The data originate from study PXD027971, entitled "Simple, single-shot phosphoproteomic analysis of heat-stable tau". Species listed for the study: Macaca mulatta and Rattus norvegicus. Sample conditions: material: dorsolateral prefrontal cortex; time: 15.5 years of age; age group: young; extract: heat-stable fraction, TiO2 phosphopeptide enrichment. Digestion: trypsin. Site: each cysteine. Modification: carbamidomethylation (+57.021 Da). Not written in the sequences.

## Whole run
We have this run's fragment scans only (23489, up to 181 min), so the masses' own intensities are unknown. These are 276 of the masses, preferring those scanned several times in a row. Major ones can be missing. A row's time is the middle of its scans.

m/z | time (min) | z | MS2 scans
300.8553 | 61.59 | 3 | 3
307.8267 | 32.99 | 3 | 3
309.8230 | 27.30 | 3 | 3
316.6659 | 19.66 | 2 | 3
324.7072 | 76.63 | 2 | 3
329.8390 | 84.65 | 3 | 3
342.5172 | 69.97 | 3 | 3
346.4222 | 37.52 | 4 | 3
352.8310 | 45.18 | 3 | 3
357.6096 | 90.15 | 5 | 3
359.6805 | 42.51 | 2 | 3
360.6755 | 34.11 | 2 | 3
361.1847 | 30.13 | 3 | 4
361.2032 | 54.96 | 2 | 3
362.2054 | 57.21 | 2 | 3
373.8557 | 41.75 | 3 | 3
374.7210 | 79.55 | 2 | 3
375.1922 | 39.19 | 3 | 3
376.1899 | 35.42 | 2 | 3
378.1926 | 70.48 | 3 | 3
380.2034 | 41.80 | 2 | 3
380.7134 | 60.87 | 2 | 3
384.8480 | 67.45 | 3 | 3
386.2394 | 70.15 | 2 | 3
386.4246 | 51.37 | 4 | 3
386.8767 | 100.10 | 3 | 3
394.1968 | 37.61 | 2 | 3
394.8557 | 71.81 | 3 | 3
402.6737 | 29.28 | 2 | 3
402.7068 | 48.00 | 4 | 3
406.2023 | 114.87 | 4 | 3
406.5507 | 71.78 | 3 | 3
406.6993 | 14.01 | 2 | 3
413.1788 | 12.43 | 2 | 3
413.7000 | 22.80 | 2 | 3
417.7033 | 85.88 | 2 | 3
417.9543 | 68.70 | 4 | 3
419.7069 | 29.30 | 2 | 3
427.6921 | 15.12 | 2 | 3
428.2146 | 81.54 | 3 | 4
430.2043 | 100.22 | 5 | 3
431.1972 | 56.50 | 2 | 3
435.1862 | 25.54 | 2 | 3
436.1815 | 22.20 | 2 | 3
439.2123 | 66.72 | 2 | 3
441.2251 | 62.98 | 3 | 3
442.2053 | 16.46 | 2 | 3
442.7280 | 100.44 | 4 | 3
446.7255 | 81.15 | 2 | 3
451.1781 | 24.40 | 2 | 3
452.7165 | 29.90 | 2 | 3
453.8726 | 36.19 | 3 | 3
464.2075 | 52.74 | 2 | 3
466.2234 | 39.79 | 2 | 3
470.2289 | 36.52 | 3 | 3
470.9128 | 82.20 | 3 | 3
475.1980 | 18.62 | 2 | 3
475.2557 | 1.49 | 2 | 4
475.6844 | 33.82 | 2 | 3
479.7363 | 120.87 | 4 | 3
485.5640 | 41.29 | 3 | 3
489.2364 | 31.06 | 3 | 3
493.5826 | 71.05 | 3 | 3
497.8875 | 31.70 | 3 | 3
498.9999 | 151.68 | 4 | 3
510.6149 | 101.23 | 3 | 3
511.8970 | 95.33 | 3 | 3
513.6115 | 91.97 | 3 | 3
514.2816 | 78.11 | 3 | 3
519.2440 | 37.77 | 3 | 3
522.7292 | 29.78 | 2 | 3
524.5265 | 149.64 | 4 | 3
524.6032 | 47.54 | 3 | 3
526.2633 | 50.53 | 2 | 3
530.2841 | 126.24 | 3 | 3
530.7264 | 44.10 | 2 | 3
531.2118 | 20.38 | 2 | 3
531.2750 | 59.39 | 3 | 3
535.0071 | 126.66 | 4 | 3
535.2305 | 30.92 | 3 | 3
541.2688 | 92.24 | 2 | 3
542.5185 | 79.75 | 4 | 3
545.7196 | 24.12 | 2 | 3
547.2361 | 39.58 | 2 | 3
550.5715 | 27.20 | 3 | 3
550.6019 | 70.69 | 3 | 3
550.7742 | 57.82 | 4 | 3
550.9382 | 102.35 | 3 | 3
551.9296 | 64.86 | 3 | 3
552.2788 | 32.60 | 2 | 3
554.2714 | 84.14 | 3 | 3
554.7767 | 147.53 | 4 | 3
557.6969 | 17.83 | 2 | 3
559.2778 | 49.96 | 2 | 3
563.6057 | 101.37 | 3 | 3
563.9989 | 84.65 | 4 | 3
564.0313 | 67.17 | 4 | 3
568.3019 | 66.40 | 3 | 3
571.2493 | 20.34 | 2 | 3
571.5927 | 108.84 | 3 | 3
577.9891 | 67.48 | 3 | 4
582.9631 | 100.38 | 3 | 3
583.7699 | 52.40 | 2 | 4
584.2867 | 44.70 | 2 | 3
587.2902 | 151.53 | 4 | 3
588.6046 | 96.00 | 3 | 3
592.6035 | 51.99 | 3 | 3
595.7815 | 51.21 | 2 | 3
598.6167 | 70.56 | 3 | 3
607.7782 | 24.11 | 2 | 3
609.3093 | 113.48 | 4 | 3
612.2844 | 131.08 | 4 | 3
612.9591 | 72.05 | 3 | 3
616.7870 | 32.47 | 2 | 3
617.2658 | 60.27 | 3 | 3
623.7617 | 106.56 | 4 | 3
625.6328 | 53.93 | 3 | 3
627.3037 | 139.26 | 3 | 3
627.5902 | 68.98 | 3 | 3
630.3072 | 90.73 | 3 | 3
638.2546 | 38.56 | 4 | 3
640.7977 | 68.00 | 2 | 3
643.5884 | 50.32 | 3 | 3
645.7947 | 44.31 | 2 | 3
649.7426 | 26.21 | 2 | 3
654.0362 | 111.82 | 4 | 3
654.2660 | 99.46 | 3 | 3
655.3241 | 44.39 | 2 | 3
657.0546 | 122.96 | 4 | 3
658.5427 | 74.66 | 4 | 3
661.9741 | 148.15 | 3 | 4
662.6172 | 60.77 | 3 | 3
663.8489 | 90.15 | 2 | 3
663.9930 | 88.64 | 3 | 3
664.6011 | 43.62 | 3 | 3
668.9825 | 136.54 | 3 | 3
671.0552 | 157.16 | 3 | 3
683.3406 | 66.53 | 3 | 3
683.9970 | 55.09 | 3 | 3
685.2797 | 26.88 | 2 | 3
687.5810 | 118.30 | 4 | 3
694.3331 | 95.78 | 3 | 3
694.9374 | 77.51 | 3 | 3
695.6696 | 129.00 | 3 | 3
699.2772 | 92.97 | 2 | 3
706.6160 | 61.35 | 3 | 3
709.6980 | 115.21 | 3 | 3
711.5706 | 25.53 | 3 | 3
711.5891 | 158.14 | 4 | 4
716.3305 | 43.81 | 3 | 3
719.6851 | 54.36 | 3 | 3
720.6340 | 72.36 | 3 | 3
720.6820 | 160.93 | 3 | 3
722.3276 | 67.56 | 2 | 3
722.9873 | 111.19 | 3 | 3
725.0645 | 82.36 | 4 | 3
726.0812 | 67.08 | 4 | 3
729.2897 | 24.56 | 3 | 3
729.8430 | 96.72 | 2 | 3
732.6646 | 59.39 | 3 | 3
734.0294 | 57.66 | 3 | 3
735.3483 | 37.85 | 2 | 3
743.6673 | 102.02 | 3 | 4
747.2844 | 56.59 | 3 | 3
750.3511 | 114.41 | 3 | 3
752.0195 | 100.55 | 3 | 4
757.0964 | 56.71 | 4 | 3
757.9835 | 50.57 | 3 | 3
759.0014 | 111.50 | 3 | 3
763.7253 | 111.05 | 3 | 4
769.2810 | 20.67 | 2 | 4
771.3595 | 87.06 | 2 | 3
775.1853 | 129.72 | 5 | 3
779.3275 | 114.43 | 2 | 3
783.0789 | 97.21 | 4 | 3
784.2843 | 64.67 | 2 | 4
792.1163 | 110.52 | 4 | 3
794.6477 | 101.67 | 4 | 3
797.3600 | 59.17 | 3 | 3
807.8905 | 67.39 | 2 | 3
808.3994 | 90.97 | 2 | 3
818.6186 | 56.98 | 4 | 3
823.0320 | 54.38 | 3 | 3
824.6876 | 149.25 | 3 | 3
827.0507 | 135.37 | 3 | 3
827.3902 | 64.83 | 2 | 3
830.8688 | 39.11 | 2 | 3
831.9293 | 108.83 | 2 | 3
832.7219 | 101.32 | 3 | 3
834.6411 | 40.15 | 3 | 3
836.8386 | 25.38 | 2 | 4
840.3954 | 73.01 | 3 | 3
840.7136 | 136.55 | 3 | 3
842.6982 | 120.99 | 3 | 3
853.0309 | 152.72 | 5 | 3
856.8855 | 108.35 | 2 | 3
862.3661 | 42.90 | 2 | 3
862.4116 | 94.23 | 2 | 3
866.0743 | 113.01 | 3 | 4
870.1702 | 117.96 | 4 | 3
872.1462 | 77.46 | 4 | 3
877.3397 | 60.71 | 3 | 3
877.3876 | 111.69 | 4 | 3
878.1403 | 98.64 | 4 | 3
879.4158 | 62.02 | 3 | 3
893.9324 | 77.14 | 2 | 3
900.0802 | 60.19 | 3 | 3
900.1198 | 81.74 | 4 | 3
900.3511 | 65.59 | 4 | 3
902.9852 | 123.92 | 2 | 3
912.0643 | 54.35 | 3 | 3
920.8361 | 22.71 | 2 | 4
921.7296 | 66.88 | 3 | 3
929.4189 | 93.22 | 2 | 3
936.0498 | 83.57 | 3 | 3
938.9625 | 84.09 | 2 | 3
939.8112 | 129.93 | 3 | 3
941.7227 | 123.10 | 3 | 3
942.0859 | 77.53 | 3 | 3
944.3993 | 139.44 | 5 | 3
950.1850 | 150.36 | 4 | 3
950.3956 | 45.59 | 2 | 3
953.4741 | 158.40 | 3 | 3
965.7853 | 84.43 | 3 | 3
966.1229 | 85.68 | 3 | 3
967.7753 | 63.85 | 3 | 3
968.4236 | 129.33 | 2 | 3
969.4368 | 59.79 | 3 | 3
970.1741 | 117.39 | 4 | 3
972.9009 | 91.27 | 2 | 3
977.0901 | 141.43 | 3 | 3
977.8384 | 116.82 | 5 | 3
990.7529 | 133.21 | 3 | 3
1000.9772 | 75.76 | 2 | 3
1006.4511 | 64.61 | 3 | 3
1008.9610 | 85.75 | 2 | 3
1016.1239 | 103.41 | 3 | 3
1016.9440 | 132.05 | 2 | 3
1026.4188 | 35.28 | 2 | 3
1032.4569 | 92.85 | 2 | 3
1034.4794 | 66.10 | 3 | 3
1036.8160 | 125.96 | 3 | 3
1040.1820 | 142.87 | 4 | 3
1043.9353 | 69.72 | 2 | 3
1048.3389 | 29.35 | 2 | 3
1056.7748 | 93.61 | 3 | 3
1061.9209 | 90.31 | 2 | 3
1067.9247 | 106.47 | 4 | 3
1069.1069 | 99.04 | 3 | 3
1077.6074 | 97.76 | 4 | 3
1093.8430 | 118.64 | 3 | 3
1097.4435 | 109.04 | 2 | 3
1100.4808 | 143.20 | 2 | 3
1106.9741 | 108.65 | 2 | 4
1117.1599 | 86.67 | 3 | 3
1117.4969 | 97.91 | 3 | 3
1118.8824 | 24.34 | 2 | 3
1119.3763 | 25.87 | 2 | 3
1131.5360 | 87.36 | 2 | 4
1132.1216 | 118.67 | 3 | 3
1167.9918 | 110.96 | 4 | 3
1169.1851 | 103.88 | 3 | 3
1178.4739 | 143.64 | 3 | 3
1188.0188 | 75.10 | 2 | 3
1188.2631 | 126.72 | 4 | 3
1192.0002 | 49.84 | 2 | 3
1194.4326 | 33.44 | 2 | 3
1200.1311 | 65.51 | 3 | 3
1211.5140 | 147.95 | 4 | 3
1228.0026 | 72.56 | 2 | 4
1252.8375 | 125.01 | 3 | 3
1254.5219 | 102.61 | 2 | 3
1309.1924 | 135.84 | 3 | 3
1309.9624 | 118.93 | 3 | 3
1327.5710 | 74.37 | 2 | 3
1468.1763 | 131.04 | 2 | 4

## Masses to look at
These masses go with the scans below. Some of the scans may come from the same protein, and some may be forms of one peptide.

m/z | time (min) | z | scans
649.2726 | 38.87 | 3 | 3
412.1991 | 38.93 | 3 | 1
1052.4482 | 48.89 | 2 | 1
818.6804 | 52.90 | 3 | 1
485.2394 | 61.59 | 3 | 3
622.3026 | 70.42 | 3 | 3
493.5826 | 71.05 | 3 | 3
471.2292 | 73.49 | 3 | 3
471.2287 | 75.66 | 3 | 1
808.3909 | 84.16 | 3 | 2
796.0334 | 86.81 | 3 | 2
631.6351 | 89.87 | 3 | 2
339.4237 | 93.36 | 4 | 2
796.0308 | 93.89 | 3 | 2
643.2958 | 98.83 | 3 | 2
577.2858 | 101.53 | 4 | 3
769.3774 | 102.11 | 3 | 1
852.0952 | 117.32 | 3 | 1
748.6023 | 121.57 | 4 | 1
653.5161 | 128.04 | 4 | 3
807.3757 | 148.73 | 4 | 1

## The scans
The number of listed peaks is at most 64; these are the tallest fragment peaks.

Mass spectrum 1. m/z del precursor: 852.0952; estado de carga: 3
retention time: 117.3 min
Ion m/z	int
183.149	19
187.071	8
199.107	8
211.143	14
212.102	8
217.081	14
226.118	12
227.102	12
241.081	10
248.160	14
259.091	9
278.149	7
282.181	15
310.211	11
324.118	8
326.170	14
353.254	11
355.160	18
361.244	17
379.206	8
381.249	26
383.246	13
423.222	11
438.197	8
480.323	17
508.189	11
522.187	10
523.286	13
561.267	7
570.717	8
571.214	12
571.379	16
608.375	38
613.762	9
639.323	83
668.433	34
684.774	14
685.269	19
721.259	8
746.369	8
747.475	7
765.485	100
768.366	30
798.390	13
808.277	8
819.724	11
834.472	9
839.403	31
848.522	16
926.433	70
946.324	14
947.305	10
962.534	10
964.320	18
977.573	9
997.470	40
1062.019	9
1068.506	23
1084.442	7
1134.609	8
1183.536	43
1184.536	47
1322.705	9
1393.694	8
Possible identities:
1) APLVVQPEQTASEEET[+79.9663]PPPLLTK (90%)
2) APLVVQPEQTAS[+79.9663]EEETPPPLLTK (5%)
Too few site-determining ions to place the modification firmly.
From: Apoptotic chromatin condensation inducer in the nucleus (ACIN1, A0A1D5QZ94)
Fragments explained for the leading candidate:
| m/z | ion |
|---|---|
| 248.160 | y2 |
| 282.181 | b3 |
| 310.211 | internal PLV |
| 353.254 | a4 |
| 355.160 | internal QPE |
| 361.244 | y3 |
| 381.249 | b4 |
| 383.246 | y7(2+) |
| 571.379 | y5 |
| 608.375 | b6 |
| 668.433 | y6 |
| 747.475 | y7-H2O |
| 765.485 | y7 |
| 834.472 | b8 |
| 848.522 | y8-H3PO4 |
| 962.534 | b9 |
| 977.573 | y9-H3PO4 |
| 1134.609 | b11 |

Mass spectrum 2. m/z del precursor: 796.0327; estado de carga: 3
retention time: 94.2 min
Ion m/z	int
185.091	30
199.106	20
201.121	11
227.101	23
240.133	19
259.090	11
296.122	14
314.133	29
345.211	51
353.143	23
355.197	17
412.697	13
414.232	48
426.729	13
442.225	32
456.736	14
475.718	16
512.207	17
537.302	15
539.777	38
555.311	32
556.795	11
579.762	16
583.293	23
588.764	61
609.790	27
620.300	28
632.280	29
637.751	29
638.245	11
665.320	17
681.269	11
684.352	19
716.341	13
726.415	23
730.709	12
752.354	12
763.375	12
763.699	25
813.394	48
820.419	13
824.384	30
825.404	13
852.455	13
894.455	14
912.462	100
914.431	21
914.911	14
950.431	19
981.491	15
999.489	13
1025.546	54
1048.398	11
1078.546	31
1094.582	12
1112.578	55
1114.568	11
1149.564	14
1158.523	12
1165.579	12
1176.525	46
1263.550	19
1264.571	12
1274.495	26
Possible identities:
1) SPEKIEEVLSPEGS[+79.9663]PSKS[+79.9663]PTK (98%)
From: Gamma-adducin isoform a (ADD3, I0FKC7)
Peaks accounted for:
| m/z | ion |
|---|---|
| 185.091 | b2 |
| 199.106 | internal PT |
| 201.121 | internal LS |
| 227.101 | internal PE |
| 259.090 | internal EE |
| 296.122 | b3-H2O |
| 314.133 | b3 |
| 345.211 | y3 |
| 355.197 | internal PEK |
| 412.697 | y7(2+) |
| 414.232 | y4-H3PO4 |
| 442.225 | b4 |
| 456.736 | b8(2+) |
| 475.718 | y9-H3PO4(2+) |
| 512.207 | y4 |
| 537.302 | b5-H2O |
| 555.311 | b5 |
| 556.795 | b10(2+) |
| 588.764 | y11-H3PO4(2+) |
| 632.280 | y12-H3PO4(2+) |
| 637.751 | y11(2+) |
| 681.269 | y12(2+) |
| 684.352 | b6 |
| 726.415 | y7-H3PO4 |
| 763.375 | precursor-H3PO4(3+) |
| 813.394 | b7 |
| 824.384 | y7 |
| 894.455 | b8-H2O |
| 912.462 | b8 |
| 950.431 | y9-H3PO4 |
| 1025.546 | b9 |
| 1048.398 | y9 |
| 1112.578 | b10 |
| 1176.525 | y11-H3PO4 |
| 1263.550 | y12-H3PO4 |
| 1274.495 | y11 |

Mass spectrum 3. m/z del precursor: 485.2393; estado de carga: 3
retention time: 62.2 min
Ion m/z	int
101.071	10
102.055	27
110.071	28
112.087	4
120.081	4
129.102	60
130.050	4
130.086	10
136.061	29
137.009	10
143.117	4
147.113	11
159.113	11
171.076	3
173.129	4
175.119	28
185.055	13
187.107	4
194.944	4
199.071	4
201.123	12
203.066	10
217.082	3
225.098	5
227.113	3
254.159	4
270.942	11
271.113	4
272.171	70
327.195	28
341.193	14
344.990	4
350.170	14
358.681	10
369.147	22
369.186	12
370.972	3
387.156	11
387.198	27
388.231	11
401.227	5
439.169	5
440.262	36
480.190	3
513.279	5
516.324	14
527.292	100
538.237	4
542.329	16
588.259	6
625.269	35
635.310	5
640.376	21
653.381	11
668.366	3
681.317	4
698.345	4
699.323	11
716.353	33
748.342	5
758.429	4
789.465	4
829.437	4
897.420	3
Possible identities:
1) KKEQSDISVS[+79.9663]PR (99%)
From: Arginine/serine-rich coiled-coil protein 2 (RSRC2, H9ZCK2)
Peaks accounted for:
| m/z | ion |
|---|---|
| 101.071 | immonium Q |
| 102.055 | immonium E |
| 112.087 | immonium R-NH3 |
| 129.102 | b2(2+) |
| 159.113 | internal SV-CO |
| 173.129 | internal IS-CO |
| 175.119 | y1 |
| 185.055 | internal SD-H2O |
| 187.107 | internal SV |
| 201.123 | internal IS |
| 203.066 | internal SD |
| 254.159 | y2-H2O |
| 272.171 | y2 |
| 341.193 | y3-H3PO4 |
| 350.170 | b6-NH3(2+) |
| 358.681 | b6(2+) |
| 439.169 | y3 |
| 440.262 | y4-H3PO4 |
| 527.292 | y5-H3PO4 |
| 538.237 | y4 |
| 625.269 | y5 |
| 640.376 | y6-H3PO4 |
| 698.345 | b6-H2O |
| 699.323 | b6-NH3 |
| 716.353 | b6 |
| 829.437 | b7 |

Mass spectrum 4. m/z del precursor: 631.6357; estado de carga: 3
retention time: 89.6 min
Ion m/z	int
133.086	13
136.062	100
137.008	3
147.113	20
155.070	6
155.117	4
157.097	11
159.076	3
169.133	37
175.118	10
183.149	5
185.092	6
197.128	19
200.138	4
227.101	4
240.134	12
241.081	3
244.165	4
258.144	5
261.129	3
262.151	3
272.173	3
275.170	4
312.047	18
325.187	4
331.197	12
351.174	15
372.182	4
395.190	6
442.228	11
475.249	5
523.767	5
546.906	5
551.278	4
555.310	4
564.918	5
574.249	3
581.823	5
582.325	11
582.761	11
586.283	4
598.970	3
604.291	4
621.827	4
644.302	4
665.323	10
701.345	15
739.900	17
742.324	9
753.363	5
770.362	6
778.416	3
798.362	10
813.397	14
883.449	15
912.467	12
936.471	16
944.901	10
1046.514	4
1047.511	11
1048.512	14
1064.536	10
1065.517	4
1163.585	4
Against scan 2, the neutral mass is about 493.19 Da lighter. Shared peaks include scan 2's b2, b4, b5, b7 and b8. Shifted by that mass: that scan's y7 to 331.197 (y3 here).
Possible identities:
1) SPEKIEEVLS[+79.9663]PEGSPSK (99%)
From: Gamma-adducin isoform a (ADD3, I0FKC7)
Peaks accounted for:
| m/z | ion |
|---|---|
| 147.113 | y1 |
| 157.097 | a2 |
| 185.092 | b2 |
| 331.197 | y3 |
| 351.174 | y7(2+) |
| 442.228 | b4 |
| 475.249 | y5 |
| 555.310 | b5 |
| 586.283 | y6-H2O |
| 598.970 | precursor-H3PO4(3+) |
| 604.291 | y6 |
| 701.345 | y7 |
| 770.362 | y8-H3PO4 |
| 813.397 | b7 |
| 883.449 | y9-H3PO4 |
| 912.467 | b8 |

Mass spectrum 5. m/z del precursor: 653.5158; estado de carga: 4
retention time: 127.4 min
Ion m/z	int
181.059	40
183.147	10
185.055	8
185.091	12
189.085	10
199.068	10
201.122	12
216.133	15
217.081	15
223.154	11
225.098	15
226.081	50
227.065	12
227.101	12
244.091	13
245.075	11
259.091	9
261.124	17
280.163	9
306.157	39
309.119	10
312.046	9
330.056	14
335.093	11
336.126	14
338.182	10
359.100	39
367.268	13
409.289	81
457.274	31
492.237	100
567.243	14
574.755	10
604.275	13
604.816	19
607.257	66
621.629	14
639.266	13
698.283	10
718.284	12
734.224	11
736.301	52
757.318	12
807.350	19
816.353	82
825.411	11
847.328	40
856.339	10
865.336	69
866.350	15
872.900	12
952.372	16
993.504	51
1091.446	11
Possible identities:
1) ENGDESHLPERDS[+79.9663]LSEEDWMR (80%)
2) ENGDES[+79.9663]HLPERDSLSEEDWMR (5%)
Too few site-determining ions to place the modification firmly.
From: Secretogranin-2 (SCG2, F6ZTY9)
Fragments explained for the leading candidate:
| m/z | ion |
|---|---|
| 189.085 | internal ES-CO |
| 199.068 | internal ES-H2O |
| 201.122 | internal LS |
| 217.081 | internal ES |
| 225.098 | internal SH |
| 226.081 | b2-H2O |
| 227.065 | b2-NH3 |
| 227.101 | internal PE |
| 244.091 | b2 |
| 245.075 | internal DE |
| 259.091 | internal EE |
| 306.157 | y2 |
| 338.182 | internal SHL |
| 492.237 | y3 |
| 607.257 | y4 |
| 718.284 | y5-H2O |
| 736.301 | y5 |
| 816.353 | y13-H3PO4(2+) |
| 847.328 | y6-H2O |
| 856.339 | y13-H2O(2+) |
| 865.336 | y6 |
| 872.900 | y14-H3PO4(2+) |
| 952.372 | y7 |

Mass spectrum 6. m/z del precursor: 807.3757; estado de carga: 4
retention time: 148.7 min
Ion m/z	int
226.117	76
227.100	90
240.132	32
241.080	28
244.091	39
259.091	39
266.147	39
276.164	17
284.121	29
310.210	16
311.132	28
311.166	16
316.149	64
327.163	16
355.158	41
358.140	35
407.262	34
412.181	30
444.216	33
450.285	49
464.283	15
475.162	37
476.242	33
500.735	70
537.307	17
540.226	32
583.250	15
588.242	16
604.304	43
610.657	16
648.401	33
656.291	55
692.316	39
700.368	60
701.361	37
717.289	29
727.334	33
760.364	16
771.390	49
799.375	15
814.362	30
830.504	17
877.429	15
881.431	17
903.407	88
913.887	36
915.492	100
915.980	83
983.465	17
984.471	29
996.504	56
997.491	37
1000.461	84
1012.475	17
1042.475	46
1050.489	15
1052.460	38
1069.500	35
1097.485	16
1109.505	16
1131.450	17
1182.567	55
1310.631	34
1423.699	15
Possible identities:
1) SEEEIEPMEGPAPPVLIQLS[+79.9663]PPNTDAETR (99%)
From: Apoptotic chromatin condensation inducer in the nucleus (ACIN1, A0A1D5QZ94)
Peaks accounted for:
| m/z | ion |
|---|---|
| 226.117 | internal GPA |
| 266.147 | internal PAP |
| 276.164 | y2 |
| 284.121 | internal EGP |
| 310.210 | internal PVL |
| 355.158 | internal EGPA |
| 358.140 | internal EPM |
| 407.262 | internal PPVL |
| 475.162 | b4 |
| 476.242 | y4 |
| 500.735 | y9(2+) |
| 583.250 | internal PMEGPA |
| 588.242 | b5 |
| 648.401 | internal PPVLIQ |
| 692.316 | y6 |
| 717.289 | b6 |
| 903.407 | y8 |
| 915.492 | y17-H3PO4(2+) |
| 1000.461 | y9 |
| 1131.450 | b10 |
| 1182.567 | y11-H3PO4 |
| 1310.631 | y12-H3PO4 |
| 1423.699 | y13-H3PO4 |

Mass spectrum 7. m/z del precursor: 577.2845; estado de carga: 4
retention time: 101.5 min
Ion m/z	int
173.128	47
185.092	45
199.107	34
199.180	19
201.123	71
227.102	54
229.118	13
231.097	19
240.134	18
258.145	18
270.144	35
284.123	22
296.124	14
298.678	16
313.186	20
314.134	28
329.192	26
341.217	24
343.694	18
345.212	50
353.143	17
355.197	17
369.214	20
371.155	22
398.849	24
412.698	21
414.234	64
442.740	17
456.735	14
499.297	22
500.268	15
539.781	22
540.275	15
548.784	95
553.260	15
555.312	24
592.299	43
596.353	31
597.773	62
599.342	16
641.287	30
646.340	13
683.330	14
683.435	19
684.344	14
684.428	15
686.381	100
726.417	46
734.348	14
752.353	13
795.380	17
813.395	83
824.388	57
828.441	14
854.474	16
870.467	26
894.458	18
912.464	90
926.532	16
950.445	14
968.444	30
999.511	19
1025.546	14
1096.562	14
Compared with scan 2, this peptide measures about 79.97 Da lighter. The peaks in common include that scan's b5, b7, b8, b8(2+), b9, y3, y7 and y7(2+). Moved by the same mass, divided by the ion's charge: that scan's y9 to 968.444, y11(2+) to 597.773, y12(2+) to 641.287.
Possible identities:
1) SPEKIEEVLSPEGSPSKS[+79.9663]PTK (95%)
From: Gamma-adducin isoform a (ADD3, I0FKC7)
Peaks accounted for:
| m/z | ion |
|---|---|
| 173.128 | internal LS-CO |
| 185.092 | b2 |
| 199.107 | internal PT |
| 201.123 | internal LS |
| 227.102 | internal PE |
| 229.118 | internal EV |
| 240.134 | internal EK-H2O |
| 258.145 | internal EK |
| 284.123 | internal PEG |
| 296.124 | b3-H2O |
| 313.186 | internal PSK |
| 314.134 | b3 |
| 345.212 | y3 |
| 355.197 | internal PEK |
| 371.155 | internal SPEG |
| 398.849 | y11(3+) |
| 412.698 | y7(2+) |
| 414.234 | y4-H3PO4 |
| 456.735 | b8(2+) |
| 500.268 | internal EKIE |
| 548.784 | y11-H3PO4(2+) |
| 555.312 | b5 |
| 592.299 | y12-H3PO4(2+) |
| 597.773 | y11(2+) |
| 641.287 | y12(2+) |
| 726.417 | y7-H3PO4 |
| 795.380 | b7-H2O |
| 813.395 | b7 |
| 824.388 | y7 |
| 870.467 | y9-H3PO4 |
| 894.458 | b8-H2O |
| 912.464 | b8 |
| 968.444 | y9 |
| 999.511 | y10-H3PO4 |
| 1025.546 | b9 |
| 1096.562 | y11-H3PO4 |

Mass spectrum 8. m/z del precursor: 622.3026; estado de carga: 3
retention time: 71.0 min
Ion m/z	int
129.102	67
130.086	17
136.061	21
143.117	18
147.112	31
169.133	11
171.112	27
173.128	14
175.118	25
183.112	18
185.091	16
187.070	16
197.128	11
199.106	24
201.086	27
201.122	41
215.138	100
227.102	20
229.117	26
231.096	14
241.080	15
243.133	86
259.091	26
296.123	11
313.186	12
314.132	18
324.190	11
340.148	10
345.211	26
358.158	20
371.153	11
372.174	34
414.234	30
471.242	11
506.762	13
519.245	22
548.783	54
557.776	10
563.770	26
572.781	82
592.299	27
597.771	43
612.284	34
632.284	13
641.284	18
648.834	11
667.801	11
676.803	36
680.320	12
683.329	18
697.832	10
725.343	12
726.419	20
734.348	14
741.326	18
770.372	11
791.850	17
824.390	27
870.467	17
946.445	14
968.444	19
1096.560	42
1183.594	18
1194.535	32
Compared with scan 7, this peptide measures about 441.22 Da lighter. The peaks in common include scan 7's y3, y7, y9, y11(2+) and y12(2+). Moved by the same mass: scan 7's b7 to 372.174 (b3 here), b8 to 471.242 (b4 here).
Possible identities:
1) IEEVLSPEGSPSKS[+79.9663]PTK (95%)
From: Gamma-adducin isoform a (ADD3, I0FKC7)
Peaks accounted for:
| m/z | ion |
|---|---|
| 129.102 | y1-H2O |
| 130.086 | y1-NH3 |
| 147.112 | y1 |
| 171.112 | internal PT-CO |
| 173.128 | internal LS-CO |
| 183.112 | internal LS-H2O |
| 185.091 | internal SP |
| 187.070 | internal EG |
| 199.106 | internal PT |
| 201.122 | internal LS |
| 215.138 | a2 |
| 227.102 | internal PE |
| 229.117 | internal EV |
| 231.096 | internal EE-CO |
| 241.080 | internal EE-H2O |
| 243.133 | b2 |
| 259.091 | internal EE |
| 296.123 | internal SPE-H2O |
| 313.186 | internal PSK |
| 314.132 | internal SPE |
| 340.148 | internal EEV-H2O |
| 345.211 | y3 |
| 358.158 | internal EEV |
| 371.153 | internal SPEG |
| 372.174 | b3 |
| 414.234 | y4-H3PO4 |
| 471.242 | b4 |
| 548.783 | y11-H3PO4(2+) |
| 592.299 | y12-H3PO4(2+) |
| 597.771 | y11(2+) |
| 632.284 | y12-H2O(2+) |
| 641.284 | y12(2+) |
| 648.834 | y13-H3PO4(2+) |
| 697.832 | y13(2+) |
| 726.419 | y7-H3PO4 |
| 824.390 | y7 |
| 870.467 | y9-H3PO4 |
| 968.444 | y9 |
| 1096.560 | y11-H3PO4 |
| 1183.594 | y12-H3PO4 |
| 1194.535 | y11 |

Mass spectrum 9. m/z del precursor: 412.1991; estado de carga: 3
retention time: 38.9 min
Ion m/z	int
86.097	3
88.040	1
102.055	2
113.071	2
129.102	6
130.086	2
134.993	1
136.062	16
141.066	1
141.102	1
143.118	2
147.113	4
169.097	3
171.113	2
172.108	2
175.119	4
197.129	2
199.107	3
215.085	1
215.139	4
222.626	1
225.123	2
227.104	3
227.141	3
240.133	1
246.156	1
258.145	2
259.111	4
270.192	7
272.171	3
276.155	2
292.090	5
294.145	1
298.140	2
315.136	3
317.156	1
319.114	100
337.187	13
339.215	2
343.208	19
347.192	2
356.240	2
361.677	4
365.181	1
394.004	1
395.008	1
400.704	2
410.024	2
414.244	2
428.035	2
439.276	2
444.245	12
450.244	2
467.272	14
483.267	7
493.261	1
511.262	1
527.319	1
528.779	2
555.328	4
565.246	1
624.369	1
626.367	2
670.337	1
Possible identities:
1) RLS[+79.9663]QPEPAEK (99%)
From: Apoptotic chromatin condensation inducer in the nucleus (ACIN1, A0A1D5QZ94)
Peaks accounted for:
| m/z | ion |
|---|---|
| 86.097 | immonium L/I |
| 102.055 | immonium E |
| 129.102 | y1-H2O |
| 130.086 | y1-NH3 |
| 147.113 | y1 |
| 222.626 | y4(2+) |
| 258.145 | y2-H2O |
| 270.192 | b2 |
| 276.155 | y2 |
| 339.215 | b3-H3PO4 |
| 347.192 | y3 |
| 444.245 | y4 |
| 467.272 | b4-H3PO4 |
| 565.246 | b4 |
| 670.337 | y6 |

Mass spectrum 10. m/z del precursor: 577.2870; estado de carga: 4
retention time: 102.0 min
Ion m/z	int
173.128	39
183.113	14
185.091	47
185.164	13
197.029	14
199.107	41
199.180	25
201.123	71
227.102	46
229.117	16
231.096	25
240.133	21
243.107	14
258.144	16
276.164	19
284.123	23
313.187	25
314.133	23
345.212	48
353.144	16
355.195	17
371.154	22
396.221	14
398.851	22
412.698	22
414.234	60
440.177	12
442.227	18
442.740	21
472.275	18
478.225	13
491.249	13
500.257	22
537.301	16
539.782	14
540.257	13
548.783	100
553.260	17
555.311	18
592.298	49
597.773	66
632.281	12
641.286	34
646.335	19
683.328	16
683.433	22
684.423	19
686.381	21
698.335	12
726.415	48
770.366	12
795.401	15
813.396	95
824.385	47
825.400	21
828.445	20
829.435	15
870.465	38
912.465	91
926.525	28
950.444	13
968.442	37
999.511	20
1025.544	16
Same precursor as scan 7. Shared peaks include scan 7's b9, y3, y7, y7(2+), y9, y11(2+), y11(3+) and y12(2+).
Possible identities:
1) SPEKIEEVLSPEGSPSKS[+79.9663]PTK (95%)
From: Gamma-adducin isoform a (ADD3, I0FKC7)
Peaks accounted for:
| m/z | ion |
|---|---|
| 173.128 | internal LS-CO |
| 183.113 | internal LS-H2O |
| 185.091 | b2 |
| 199.107 | internal PT |
| 201.123 | internal LS |
| 227.102 | internal PE |
| 229.117 | internal EV |
| 240.133 | internal EK-H2O |
| 258.144 | internal EK |
| 284.123 | internal PEG |
| 313.187 | internal PSK |
| 314.133 | b3 |
| 345.212 | y3 |
| 355.195 | internal PEK |
| 371.154 | internal SPEG |
| 398.851 | y11(3+) |
| 412.698 | y7(2+) |
| 414.234 | y4-H3PO4 |
| 442.227 | b4 |
| 500.257 | y10-H3PO4(2+) |
| 537.301 | b5-H2O |
| 548.783 | y11-H3PO4(2+) |
| 555.311 | b5 |
| 592.298 | y12-H3PO4(2+) |
| 597.773 | y11(2+) |
| 632.281 | y12-H2O(2+) |
| 641.286 | y12(2+) |
| 726.415 | y7-H3PO4 |
| 813.396 | b7 |
| 824.385 | y7 |
| 825.400 | b16-NH3(2+) |
| 870.465 | y9-H3PO4 |
| 912.465 | b8 |
| 968.442 | y9 |
| 999.511 | y10-H3PO4 |
| 1025.544 | b9 |

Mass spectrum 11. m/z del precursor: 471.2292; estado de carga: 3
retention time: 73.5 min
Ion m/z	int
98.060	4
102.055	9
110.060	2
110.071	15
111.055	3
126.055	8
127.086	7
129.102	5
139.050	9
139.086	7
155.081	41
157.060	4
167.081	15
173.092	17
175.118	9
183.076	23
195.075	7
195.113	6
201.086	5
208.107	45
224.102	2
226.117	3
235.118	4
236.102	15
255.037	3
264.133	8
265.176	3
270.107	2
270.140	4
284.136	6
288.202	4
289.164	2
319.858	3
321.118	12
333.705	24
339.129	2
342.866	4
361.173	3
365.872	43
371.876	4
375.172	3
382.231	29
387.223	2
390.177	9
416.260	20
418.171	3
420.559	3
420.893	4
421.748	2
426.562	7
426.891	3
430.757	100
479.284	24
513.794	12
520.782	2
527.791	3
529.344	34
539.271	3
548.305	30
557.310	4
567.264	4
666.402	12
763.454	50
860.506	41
Possible identities:
1) EASS[+79.9663]PPPHIQLR (95%)
From: Apoptotic chromatin condensation inducer in the nucleus (ACIN1, A0A1D5QZ94)
Peaks accounted for:
| m/z | ion |
|---|---|
| 102.055 | a1 |
| 110.071 | immonium H |
| 173.092 | a2 |
| 175.118 | y1 |
| 183.076 | b2-H2O |
| 195.113 | internal PP |
| 201.086 | b2 |
| 235.118 | internal PH |
| 255.037 | internal SS[+79.9663] |
| 265.176 | y4(2+) |
| 270.107 | b3-H2O |
| 288.202 | y2 |
| 333.705 | y5(2+) |
| 382.231 | y6(2+) |
| 416.260 | y3 |
| 430.757 | y7(2+) |
| 479.284 | y8(2+) |
| 513.794 | y9-H3PO4(2+) |
| 529.344 | y4 |
| 557.310 | y10-H3PO4(2+) |
| 666.402 | y5 |
| 763.454 | y6 |
| 860.506 | y7 |

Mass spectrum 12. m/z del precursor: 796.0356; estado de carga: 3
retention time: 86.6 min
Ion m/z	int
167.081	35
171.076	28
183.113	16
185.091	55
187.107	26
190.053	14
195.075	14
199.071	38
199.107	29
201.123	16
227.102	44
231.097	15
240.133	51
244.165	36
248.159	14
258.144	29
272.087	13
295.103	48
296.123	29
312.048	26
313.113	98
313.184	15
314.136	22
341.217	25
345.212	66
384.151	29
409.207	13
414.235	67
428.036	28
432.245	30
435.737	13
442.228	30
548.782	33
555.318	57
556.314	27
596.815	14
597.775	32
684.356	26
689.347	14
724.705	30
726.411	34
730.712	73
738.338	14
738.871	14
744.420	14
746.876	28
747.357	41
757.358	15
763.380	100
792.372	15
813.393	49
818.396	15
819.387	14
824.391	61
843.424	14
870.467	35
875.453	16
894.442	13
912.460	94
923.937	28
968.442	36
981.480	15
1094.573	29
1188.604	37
Same precursor as scan 2, but 8 min earlier. A modification may sit on another residue here, which would move the fragments between the two sites. Shared peaks include that scan's b3, b4, b5, b6, b7, b8, y3 and y7.
Possible identities:
1) SPEKIEEVLS[+79.9663]PEGSPSKS[+79.9663]PTK (65%)
2) SPEKIEEVLS[+79.9663]PEGSPS[+79.9663]KSPTK (20%)
3) SPEKIEEVLS[+79.9663]PEGS[+79.9663]PSKSPTK (15%)
Too few site-determining ions to place the modification firmly.
From: Gamma-adducin isoform a (ADD3, I0FKC7)
Fragments explained for the leading candidate:
| m/z | ion |
|---|---|
| 167.081 | b2-H2O |
| 185.091 | b2 |
| 199.107 | internal PT |
| 227.102 | internal PE |
| 240.133 | internal EK-H2O |
| 248.159 | y2 |
| 258.144 | internal EK |
| 296.123 | b3-H2O |
| 313.184 | internal PSK |
| 314.136 | b3 |
| 345.212 | y3 |
| 414.235 | y4-H3PO4 |
| 435.737 | y9-H3PO4(2+) |
| 442.228 | b4 |
| 548.782 | y11-H3PO4(2+) |
| 555.318 | b5 |
| 597.775 | y11(2+) |
| 684.356 | b6 |
| 689.347 | b13-H3PO4(2+) |
| 726.411 | y7-H3PO4 |
| 738.338 | b13(2+) |
| 763.380 | precursor-H3PO4(3+) |
| 813.393 | b7 |
| 824.391 | y7 |
| 870.467 | y9-H3PO4 |
| 894.442 | b8-H2O |
| 912.460 | b8 |
| 923.937 | y17-H3PO4(2+) |
| 968.442 | y9 |
| 1094.573 | b10-H3PO4 |

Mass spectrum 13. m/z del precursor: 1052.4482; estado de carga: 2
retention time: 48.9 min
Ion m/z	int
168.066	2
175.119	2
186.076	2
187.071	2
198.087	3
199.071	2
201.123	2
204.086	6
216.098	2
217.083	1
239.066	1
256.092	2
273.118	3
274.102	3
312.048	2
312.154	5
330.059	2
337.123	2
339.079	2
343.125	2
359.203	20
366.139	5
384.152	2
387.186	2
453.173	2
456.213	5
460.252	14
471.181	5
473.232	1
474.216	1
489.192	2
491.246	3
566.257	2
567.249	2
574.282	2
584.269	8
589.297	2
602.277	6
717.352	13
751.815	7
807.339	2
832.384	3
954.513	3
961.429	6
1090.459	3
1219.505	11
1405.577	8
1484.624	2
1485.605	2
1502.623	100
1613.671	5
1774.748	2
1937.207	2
Possible identities:
1) LSEGSQPGEEEEDQETPSR (99%)
From: Apoptotic chromatin condensation inducer in the nucleus (ACIN1, A0A1D5QZ94)
Peaks accounted for:
| m/z | ion |
|---|---|
| 175.119 | y1 |
| 187.071 | internal EG |
| 198.087 | internal SQ-H2O |
| 199.071 | internal SE-H2O |
| 201.123 | b2 |
| 216.098 | internal SQ |
| 217.083 | internal SE |
| 256.092 | internal SEG-H2O |
| 273.118 | internal GSQ |
| 274.102 | internal SEG |
| 312.154 | b3-H2O |
| 359.203 | y3 |
| 387.186 | b4 |
| 456.213 | b5-H2O |
| 460.252 | y4 |
| 474.216 | b5 |
| 574.282 | a6 |
| 584.269 | b6-H2O |
| 589.297 | y5 |
| 602.277 | b6 |
| 717.352 | y6 |
| 751.815 | y13(2+) |
| 807.339 | y14-NH3(2+) |
| 832.384 | y7 |
| 961.429 | y8 |
| 1090.459 | y9 |
| 1219.505 | y10 |
| 1405.577 | y12 |
| 1484.624 | y13-H2O |
| 1485.605 | y13-NH3 |
| 1502.623 | y13 |
| 1613.671 | y14-NH3 |
| 1774.748 | y16 |

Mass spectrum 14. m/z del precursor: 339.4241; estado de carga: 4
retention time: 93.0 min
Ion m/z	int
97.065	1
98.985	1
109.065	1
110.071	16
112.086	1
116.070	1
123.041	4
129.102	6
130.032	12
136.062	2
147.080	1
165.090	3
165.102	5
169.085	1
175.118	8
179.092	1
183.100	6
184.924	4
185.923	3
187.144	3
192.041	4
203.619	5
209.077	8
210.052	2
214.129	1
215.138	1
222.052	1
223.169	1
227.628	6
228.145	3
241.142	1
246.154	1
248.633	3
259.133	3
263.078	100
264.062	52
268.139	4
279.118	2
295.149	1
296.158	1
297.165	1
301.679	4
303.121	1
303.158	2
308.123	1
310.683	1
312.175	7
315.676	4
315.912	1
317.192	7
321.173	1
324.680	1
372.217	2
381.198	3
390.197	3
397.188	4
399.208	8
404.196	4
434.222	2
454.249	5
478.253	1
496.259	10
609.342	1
Possible identities:
1) RAS[+79.9663]HTLLPSHR (70%)
2) RASHT[+79.9663]LLPSHR (25%)
Too few site-determining ions to place the modification firmly.
From: Apoptotic chromatin condensation inducer in the nucleus (ACIN1, A0A1D5QZ94)
Fragments explained for the leading candidate:
| m/z | ion |
|---|---|
| 110.071 | immonium H |
| 112.086 | immonium R-NH3 |
| 175.118 | y1 |
| 228.145 | b2 |
| 248.633 | y4(2+) |
| 268.139 | b5-H3PO4(2+) |
| 295.149 | y2-NH3 |
| 297.165 | b3-H3PO4 |
| 308.123 | b5-H2O(2+) |
| 312.175 | y2 |
| 324.680 | b6-H3PO4(2+) |
| 381.198 | y3-H2O |
| 399.208 | y3 |
| 434.222 | b4-H3PO4 |
| 478.253 | y4-H2O |
| 496.259 | y4 |
| 609.342 | y5 |

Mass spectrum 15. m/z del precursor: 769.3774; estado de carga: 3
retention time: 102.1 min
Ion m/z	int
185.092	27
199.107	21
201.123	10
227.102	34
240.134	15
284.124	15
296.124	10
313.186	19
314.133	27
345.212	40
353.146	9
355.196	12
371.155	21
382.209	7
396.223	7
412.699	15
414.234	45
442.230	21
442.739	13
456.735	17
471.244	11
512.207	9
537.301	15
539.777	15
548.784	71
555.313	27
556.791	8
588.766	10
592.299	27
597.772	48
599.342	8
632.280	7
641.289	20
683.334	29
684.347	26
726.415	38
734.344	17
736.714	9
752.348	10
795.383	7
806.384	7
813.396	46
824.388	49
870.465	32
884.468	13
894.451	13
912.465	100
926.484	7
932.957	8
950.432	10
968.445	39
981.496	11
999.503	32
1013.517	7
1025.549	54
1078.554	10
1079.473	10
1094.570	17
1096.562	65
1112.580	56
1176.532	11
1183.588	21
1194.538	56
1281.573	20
The same neutral mass as scan 7, at another charge. Shared peaks include scan 7's b8(2+), b9, y3, y7, y7(2+), y9, y11(2+) and y12(2+).
Possible identities:
1) SPEKIEEVLSPEGSPSKS[+79.9663]PTK (95%)
From: Gamma-adducin isoform a (ADD3, I0FKC7)
Peaks accounted for:
| m/z | ion |
|---|---|
| 185.092 | b2 |
| 199.107 | internal PT |
| 201.123 | internal LS |
| 227.102 | internal PE |
| 284.124 | internal PEG |
| 296.124 | b3-H2O |
| 313.186 | internal PSK |
| 314.133 | b3 |
| 345.212 | y3 |
| 355.196 | internal PEK |
| 371.155 | internal SPEG |
| 412.699 | y7(2+) |
| 414.234 | y4-H3PO4 |
| 442.230 | b4 |
| 456.735 | b8(2+) |
| 471.244 | internal IEEV |
| 512.207 | y4 |
| 537.301 | b5-H2O |
| 548.784 | y11-H3PO4(2+) |
| 555.313 | b5 |
| 556.791 | b10(2+) |
| 588.766 | y11-H2O(2+) |
| 592.299 | y12-H3PO4(2+) |
| 597.772 | y11(2+) |
| 632.280 | y12-H2O(2+) |
| 641.289 | y12(2+) |
| 726.415 | y7-H3PO4 |
| 736.714 | precursor-H3PO4(3+) |
| 795.383 | b7-H2O |
| 806.384 | y7-H2O |
| 813.396 | b7 |
| 824.388 | y7 |
| 870.465 | y9-H3PO4 |
| 884.468 | a8 |
| 894.451 | b8-H2O |
| 912.465 | b8 |
| 932.957 | y17(2+) |
| 950.432 | y9-H2O |
| 968.445 | y9 |
| 999.503 | y10-H3PO4 |
| 1025.549 | b9 |
| 1079.473 | y10-H2O |
| 1094.570 | b10-H2O |
| 1096.562 | y11-H3PO4 |
| 1112.580 | b10 |
| 1176.532 | y11-H2O |
| 1183.588 | y12-H3PO4 |
| 1194.538 | y11 |
| 1281.573 | y12 |

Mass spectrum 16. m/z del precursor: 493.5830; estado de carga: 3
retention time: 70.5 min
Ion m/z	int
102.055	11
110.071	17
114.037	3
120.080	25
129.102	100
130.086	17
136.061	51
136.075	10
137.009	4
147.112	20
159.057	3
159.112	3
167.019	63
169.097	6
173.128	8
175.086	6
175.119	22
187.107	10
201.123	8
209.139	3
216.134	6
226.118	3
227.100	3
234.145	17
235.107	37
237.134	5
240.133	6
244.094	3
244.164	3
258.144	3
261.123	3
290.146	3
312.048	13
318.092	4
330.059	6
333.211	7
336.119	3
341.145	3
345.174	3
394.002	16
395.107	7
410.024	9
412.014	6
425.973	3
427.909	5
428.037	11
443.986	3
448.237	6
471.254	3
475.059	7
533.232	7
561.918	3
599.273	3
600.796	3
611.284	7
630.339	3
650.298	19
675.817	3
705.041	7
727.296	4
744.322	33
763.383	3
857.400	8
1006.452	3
Possible identities:
1) KESKDQLSDDVSK (99%)
From: Secretogranin-2 (SCG2, F6ZTY9)
Peaks accounted for:
| m/z | ion |
|---|---|
| 102.055 | immonium E |
| 129.102 | y1-H2O |
| 130.086 | y1-NH3 |
| 147.112 | y1 |
| 216.134 | y2-H2O |
| 234.145 | y2 |
| 237.134 | b4(2+) |
| 240.133 | b2-H2O |
| 258.144 | b2 |
| 333.211 | y3 |
| 345.174 | b3 |
| 448.237 | y4 |
| 650.298 | y6 |
| 675.817 | y12(2+) |
| 763.383 | y7 |
| 1006.452 | y9 |

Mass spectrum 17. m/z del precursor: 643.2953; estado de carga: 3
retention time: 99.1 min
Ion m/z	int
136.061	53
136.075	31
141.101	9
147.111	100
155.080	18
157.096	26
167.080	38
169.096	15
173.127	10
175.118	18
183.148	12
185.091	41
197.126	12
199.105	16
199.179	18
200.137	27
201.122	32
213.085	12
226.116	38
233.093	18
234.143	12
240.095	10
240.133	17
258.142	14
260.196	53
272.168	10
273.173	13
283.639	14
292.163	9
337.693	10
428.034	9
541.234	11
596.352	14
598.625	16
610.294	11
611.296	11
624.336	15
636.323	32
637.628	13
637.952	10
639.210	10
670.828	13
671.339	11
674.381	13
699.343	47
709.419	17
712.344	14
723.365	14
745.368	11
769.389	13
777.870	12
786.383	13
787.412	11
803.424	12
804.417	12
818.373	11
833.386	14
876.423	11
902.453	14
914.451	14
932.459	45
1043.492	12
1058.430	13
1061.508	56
Possible identities:
1) EMKTS[+79.9663]PLEEEEREIK (95%)
From: Apoptotic chromatin condensation inducer in the nucleus (ACIN1, A0A1D5QZ94)
Peaks accounted for:
| m/z | ion |
|---|---|
| 147.111 | y1 |
| 233.093 | a2 |
| 260.196 | y2 |
| 273.173 | y4(2+) |
| 337.693 | y5(2+) |
| 636.323 | y10(2+) |
| 637.628 | precursor-NH3(3+) |
| 639.210 | b5-H2O |
| 670.828 | y11-H3PO4(2+) |
| 674.381 | y5 |
| 769.389 | b7-H3PO4 |
| 803.424 | y6 |
| 914.451 | y7-H2O |
| 932.459 | y7 |
| 1043.492 | y8-H2O |
| 1061.508 | y8 |

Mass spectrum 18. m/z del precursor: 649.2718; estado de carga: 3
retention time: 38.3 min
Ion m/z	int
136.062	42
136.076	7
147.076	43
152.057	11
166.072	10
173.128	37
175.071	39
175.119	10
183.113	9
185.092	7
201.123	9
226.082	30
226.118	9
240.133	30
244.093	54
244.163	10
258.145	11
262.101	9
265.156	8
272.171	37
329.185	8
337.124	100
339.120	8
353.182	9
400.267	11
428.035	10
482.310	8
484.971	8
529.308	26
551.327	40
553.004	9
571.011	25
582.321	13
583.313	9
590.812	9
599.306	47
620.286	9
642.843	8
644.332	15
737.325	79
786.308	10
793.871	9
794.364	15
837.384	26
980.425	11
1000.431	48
Possible identities:
1) SSSISEEKGDS[+79.9663]DDEKPR (99%)
From: Apoptotic chromatin condensation inducer in the nucleus (ACIN1, A0A1D5QZ94)
Peaks accounted for:
| m/z | ion |
|---|---|
| 147.076 | a2 |
| 173.128 | internal SI-CO |
| 175.071 | b2 |
| 175.119 | y1 |
| 183.113 | internal SI-H2O |
| 201.123 | internal SI |
| 240.133 | internal EK-H2O |
| 244.093 | b3-H2O |
| 258.145 | internal EK |
| 262.101 | b3 |
| 265.156 | y4(2+) |
| 272.171 | y2 |
| 400.267 | y3 |
| 529.308 | y4 |
| 644.332 | y5 |
| 737.325 | y13-H3PO4(2+) |
| 786.308 | y13(2+) |
| 793.871 | y14-H3PO4(2+) |
| 837.384 | y15-H3PO4(2+) |
| 1000.431 | y9-H3PO4 |

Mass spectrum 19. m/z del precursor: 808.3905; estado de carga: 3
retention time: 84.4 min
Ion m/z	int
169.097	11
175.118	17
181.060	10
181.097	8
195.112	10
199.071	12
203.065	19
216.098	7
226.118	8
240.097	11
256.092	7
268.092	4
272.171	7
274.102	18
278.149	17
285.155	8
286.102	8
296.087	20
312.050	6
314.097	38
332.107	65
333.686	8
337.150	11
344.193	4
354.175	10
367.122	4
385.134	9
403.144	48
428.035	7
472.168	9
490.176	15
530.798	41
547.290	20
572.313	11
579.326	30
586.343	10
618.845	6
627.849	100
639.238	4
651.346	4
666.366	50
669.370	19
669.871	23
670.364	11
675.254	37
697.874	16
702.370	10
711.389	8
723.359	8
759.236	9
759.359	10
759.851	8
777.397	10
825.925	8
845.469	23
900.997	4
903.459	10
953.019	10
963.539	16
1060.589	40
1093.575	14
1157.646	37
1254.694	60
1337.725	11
Possible identities:
1) [+42.0106]-SSDASQGVITT[+79.9663]PPPPSIPHKER (99%)
From: Gamma-adducin isoform a (ADD3, I0FKC7)
Peaks accounted for:
| m/z | ion |
|---|---|
| 175.118 | y1 |
| 195.112 | internal PP |
| 199.071 | b2-H2O |
| 203.065 | internal SD |
| 216.098 | internal SQ |
| 256.092 | internal SDA-H2O |
| 274.102 | internal SDA |
| 285.155 | internal QGV |
| 314.097 | b3-H2O |
| 332.107 | b3 |
| 333.686 | y5(2+) |
| 385.134 | b4-H2O |
| 403.144 | b4 |
| 472.168 | b5-H2O |
| 490.176 | b5 |
| 530.798 | y9(2+) |
| 579.326 | y10(2+) |
| 618.845 | y11-H2O(2+) |
| 627.849 | y11(2+) |
| 666.366 | y5 |
| 669.370 | y12-H3PO4(2+) |
| 669.871 | y12-H3PO4(2+) M+1 |
| 675.254 | b7 |
| 903.459 | y16(2+) |
| 963.539 | y8 |
| 1060.589 | y9 |
| 1157.646 | y10 |
| 1254.694 | y11 |
| 1337.725 | y12-H3PO4 |

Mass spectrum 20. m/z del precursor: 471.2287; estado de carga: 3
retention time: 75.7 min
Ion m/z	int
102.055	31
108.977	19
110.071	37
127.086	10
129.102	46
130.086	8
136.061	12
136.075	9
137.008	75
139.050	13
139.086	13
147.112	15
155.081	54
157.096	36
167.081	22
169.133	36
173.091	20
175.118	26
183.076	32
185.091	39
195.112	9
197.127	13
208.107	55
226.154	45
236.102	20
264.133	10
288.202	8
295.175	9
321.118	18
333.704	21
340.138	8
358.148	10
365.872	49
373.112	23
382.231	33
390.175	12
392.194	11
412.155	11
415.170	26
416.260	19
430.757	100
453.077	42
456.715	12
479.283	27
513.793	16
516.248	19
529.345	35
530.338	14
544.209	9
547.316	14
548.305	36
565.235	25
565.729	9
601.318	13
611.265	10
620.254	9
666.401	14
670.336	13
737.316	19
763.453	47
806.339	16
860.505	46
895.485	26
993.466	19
Same precursor as scan 11, but 2 min later. Shared peaks include scan 11's y4, y5, y5(2+), y6, y6(2+), y7, y7(2+) and y8(2+).
Possible identities:
1) EASS[+79.9663]PPPHIQLR (95%)
From: Apoptotic chromatin condensation inducer in the nucleus (ACIN1, A0A1D5QZ94)
Peaks accounted for:
| m/z | ion |
|---|---|
| 102.055 | a1 |
| 110.071 | immonium H |
| 173.091 | a2 |
| 175.118 | y1 |
| 183.076 | b2-H2O |
| 288.202 | y2 |
| 333.704 | y5(2+) |
| 382.231 | y6(2+) |
| 416.260 | y3 |
| 430.757 | y7(2+) |
| 479.283 | y8(2+) |
| 513.793 | y9-H3PO4(2+) |
| 529.345 | y4 |
| 666.401 | y5 |
| 763.453 | y6 |
| 860.505 | y7 |

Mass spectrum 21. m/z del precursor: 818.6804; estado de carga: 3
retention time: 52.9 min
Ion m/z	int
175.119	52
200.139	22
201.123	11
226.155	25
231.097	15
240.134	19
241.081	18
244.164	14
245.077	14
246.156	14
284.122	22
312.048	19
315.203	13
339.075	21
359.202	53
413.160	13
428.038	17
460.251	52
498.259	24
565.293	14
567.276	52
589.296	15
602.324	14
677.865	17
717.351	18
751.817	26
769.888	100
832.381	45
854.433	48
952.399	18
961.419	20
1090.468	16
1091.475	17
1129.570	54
Relative to scan 13, this peptide measures about 350.14 Da heavier. Recurring here: that scan's y3, y4, y5, y6, y7, y8, y9 and y13(2+). Shifted by that mass: scan 13's b6 to 952.399 (b9 here).
Possible identities:
1) AAKLS[+79.9663]EGSQPGEEEEDQETPSR (70%)
2) AAKLSEGS[+79.9663]QPGEEEEDQETPSR (20%)
Too few site-determining ions to place the modification firmly.
From: Apoptotic chromatin condensation inducer in the nucleus (ACIN1, A0A1D5QZ94)
Fragments explained for the leading candidate:
| m/z | ion |
|---|---|
| 175.119 | y1 |
| 200.139 | internal AK |
| 231.097 | internal ET |
| 245.077 | internal ED |
| 284.122 | internal PGE |
| 359.202 | y3 |
| 460.251 | y4 |
| 589.296 | y5 |
| 717.351 | y6 |
| 751.817 | y13(2+) |
| 832.381 | y7 |
| 854.433 | b9-H3PO4 |
| 952.399 | b9 |
| 961.419 | y8 |
| 1090.468 | y9 |
| 1091.475 | b21-H3PO4(2+) |

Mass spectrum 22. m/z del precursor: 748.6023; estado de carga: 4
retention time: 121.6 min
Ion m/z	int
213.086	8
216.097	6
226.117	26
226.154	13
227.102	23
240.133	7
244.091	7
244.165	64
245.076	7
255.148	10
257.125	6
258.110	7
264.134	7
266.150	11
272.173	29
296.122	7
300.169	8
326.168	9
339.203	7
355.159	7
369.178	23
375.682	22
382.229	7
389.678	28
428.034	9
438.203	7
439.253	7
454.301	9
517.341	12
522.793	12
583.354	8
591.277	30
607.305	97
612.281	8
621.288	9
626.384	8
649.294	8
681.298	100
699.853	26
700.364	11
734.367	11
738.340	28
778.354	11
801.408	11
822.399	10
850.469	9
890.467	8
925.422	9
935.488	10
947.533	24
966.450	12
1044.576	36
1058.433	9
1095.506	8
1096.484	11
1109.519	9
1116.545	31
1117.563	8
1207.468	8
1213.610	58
Possible identities:
1) YREYS[+79.9663]PPYAPSHQQYPPSHATPLPK (99%)
From: Zinc finger CCCH domain-containing protein 4 (ZC3H4, A0A5F7Z7K5)
Peaks accounted for:
| m/z | ion |
|---|---|
| 226.154 | y2-H2O |
| 244.165 | y2 |
| 382.229 | y7(2+) |
| 389.678 | b6-H3PO4(2+) |
| 438.203 | b7-H3PO4(2+) |
| 454.301 | y4 |
| 522.793 | y10(2+) |
| 612.281 | b4 |
| 626.384 | y6 |
| 681.298 | b5-H3PO4 |
| 778.354 | b6-H3PO4 |
| 850.469 | y8 |
| 925.422 | b15-H3PO4(2+) |
| 947.533 | y9 |
| 1044.576 | y10 |
| 1109.519 | b9-H3PO4 |
| 1207.468 | b9 |

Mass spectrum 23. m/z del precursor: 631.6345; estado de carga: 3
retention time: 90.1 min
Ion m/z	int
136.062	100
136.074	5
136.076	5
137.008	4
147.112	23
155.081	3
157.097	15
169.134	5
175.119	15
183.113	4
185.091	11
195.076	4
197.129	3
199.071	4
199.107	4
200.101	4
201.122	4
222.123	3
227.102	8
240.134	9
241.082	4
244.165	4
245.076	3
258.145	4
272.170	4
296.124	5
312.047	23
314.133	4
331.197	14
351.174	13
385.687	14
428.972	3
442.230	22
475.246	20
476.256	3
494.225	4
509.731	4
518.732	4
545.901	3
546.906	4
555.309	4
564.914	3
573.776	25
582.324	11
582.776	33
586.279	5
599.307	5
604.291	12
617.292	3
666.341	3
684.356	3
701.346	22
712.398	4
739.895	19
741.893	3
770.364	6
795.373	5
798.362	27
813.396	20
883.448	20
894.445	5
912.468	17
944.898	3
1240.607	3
The same precursor as scan 4. The peaks in common include scan 4's b7, b8, y1, y3, y5, y6, y7 and y7(2+).
Possible identities:
1) SPEKIEEVLS[+79.9663]PEGSPSK (99%)
From: Gamma-adducin isoform a (ADD3, I0FKC7)
Peaks accounted for:
| m/z | ion |
|---|---|
| 147.112 | y1 |
| 157.097 | a2 |
| 185.091 | b2 |
| 199.107 | internal PE-CO |
| 227.102 | internal PE |
| 240.134 | internal EK-H2O |
| 258.145 | internal EK |
| 296.124 | b3-H2O |
| 314.133 | b3 |
| 331.197 | y3 |
| 351.174 | y7(2+) |
| 385.687 | y8-H3PO4(2+) |
| 442.230 | b4 |
| 475.246 | y5 |
| 555.309 | b5 |
| 586.279 | y6-H2O |
| 604.291 | y6 |
| 666.341 | b6-H2O |
| 684.356 | b6 |
| 701.346 | y7 |
| 770.364 | y8-H3PO4 |
| 813.396 | b7 |
| 883.448 | y9-H3PO4 |
| 894.445 | b8-H2O |
| 912.468 | b8 |
| 1240.607 | y12-H3PO4 |

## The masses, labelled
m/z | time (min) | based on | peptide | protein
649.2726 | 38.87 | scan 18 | SSSISEEKGDS[+79.9663]DDEKPR | ACIN1
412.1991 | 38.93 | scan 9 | RLS[+79.9663]QPEPAEK | ACIN1
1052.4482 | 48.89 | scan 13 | LSEGSQPGEEEEDQETPSR | ACIN1
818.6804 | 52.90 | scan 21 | AAKLS[+79.9663]EGSQPGEEEEDQETPSR (site uncertain) | ACIN1
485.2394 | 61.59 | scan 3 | KKEQSDISVS[+79.9663]PR | RSRC2
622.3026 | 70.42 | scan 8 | IEEVLSPEGSPSKS[+79.9663]PTK | ADD3
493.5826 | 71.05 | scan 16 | KESKDQLSDDVSK | SCG2
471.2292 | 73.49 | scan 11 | EASS[+79.9663]PPPHIQLR | ACIN1
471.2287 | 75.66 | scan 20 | EASS[+79.9663]PPPHIQLR | ACIN1
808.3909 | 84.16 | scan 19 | [+42.0106]-SSDASQGVITT[+79.9663]PPPPSIPHKER | ADD3
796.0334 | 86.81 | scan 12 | SPEKIEEVLS[+79.9663]PEGSPSKS[+79.9663]PTK (site uncertain) | ADD3
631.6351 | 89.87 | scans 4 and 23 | SPEKIEEVLS[+79.9663]PEGSPSK | ADD3
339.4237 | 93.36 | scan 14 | RAS[+79.9663]HTLLPSHR (site uncertain) | ACIN1
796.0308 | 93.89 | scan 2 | SPEKIEEVLSPEGS[+79.9663]PSKS[+79.9663]PTK | ADD3
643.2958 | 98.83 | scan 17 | EMKTS[+79.9663]PLEEEEREIK | ACIN1
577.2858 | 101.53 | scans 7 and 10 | SPEKIEEVLSPEGSPSKS[+79.9663]PTK | ADD3
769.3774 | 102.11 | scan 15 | SPEKIEEVLSPEGSPSKS[+79.9663]PTK | ADD3
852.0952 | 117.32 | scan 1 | APLVVQPEQTASEEET[+79.9663]PPPLLTK (site uncertain) | ACIN1
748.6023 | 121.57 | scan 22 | YREYS[+79.9663]PPYAPSHQQYPPSHATPLPK | ZC3H4
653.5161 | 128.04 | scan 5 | ENGDESHLPERDS[+79.9663]LSEEDWMR (site uncertain) | SCG2
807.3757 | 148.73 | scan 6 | SEEEIEPMEGPAPPVLIQLS[+79.9663]PPNTDAETR | ACIN1

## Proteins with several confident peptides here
- Scans 1, 6, 9, 11, 13, 14, 17, 18, 20 and 21: 9 peptides of Apoptotic chromatin condensation inducer in the nucleus (ACIN1, A0A1D5QZ94). These scans cover residues 206-222, 236-257, 360-374, 398-461, 558-568 and 707-716 of its 1340 residues.
- Scans 2, 4, 7, 8, 10, 12, 15, 19 and 23: 4 peptides of Gamma-adducin isoform a (ADD3, I0FKC7). These scans cover residues 2-23 and 664-684 of its 706 residues.
- Scans 5 and 16: 2 peptides of Secretogranin-2 (SCG2, F6ZTY9). These scans cover residues 92-112 and 297-309 of its 617 residues.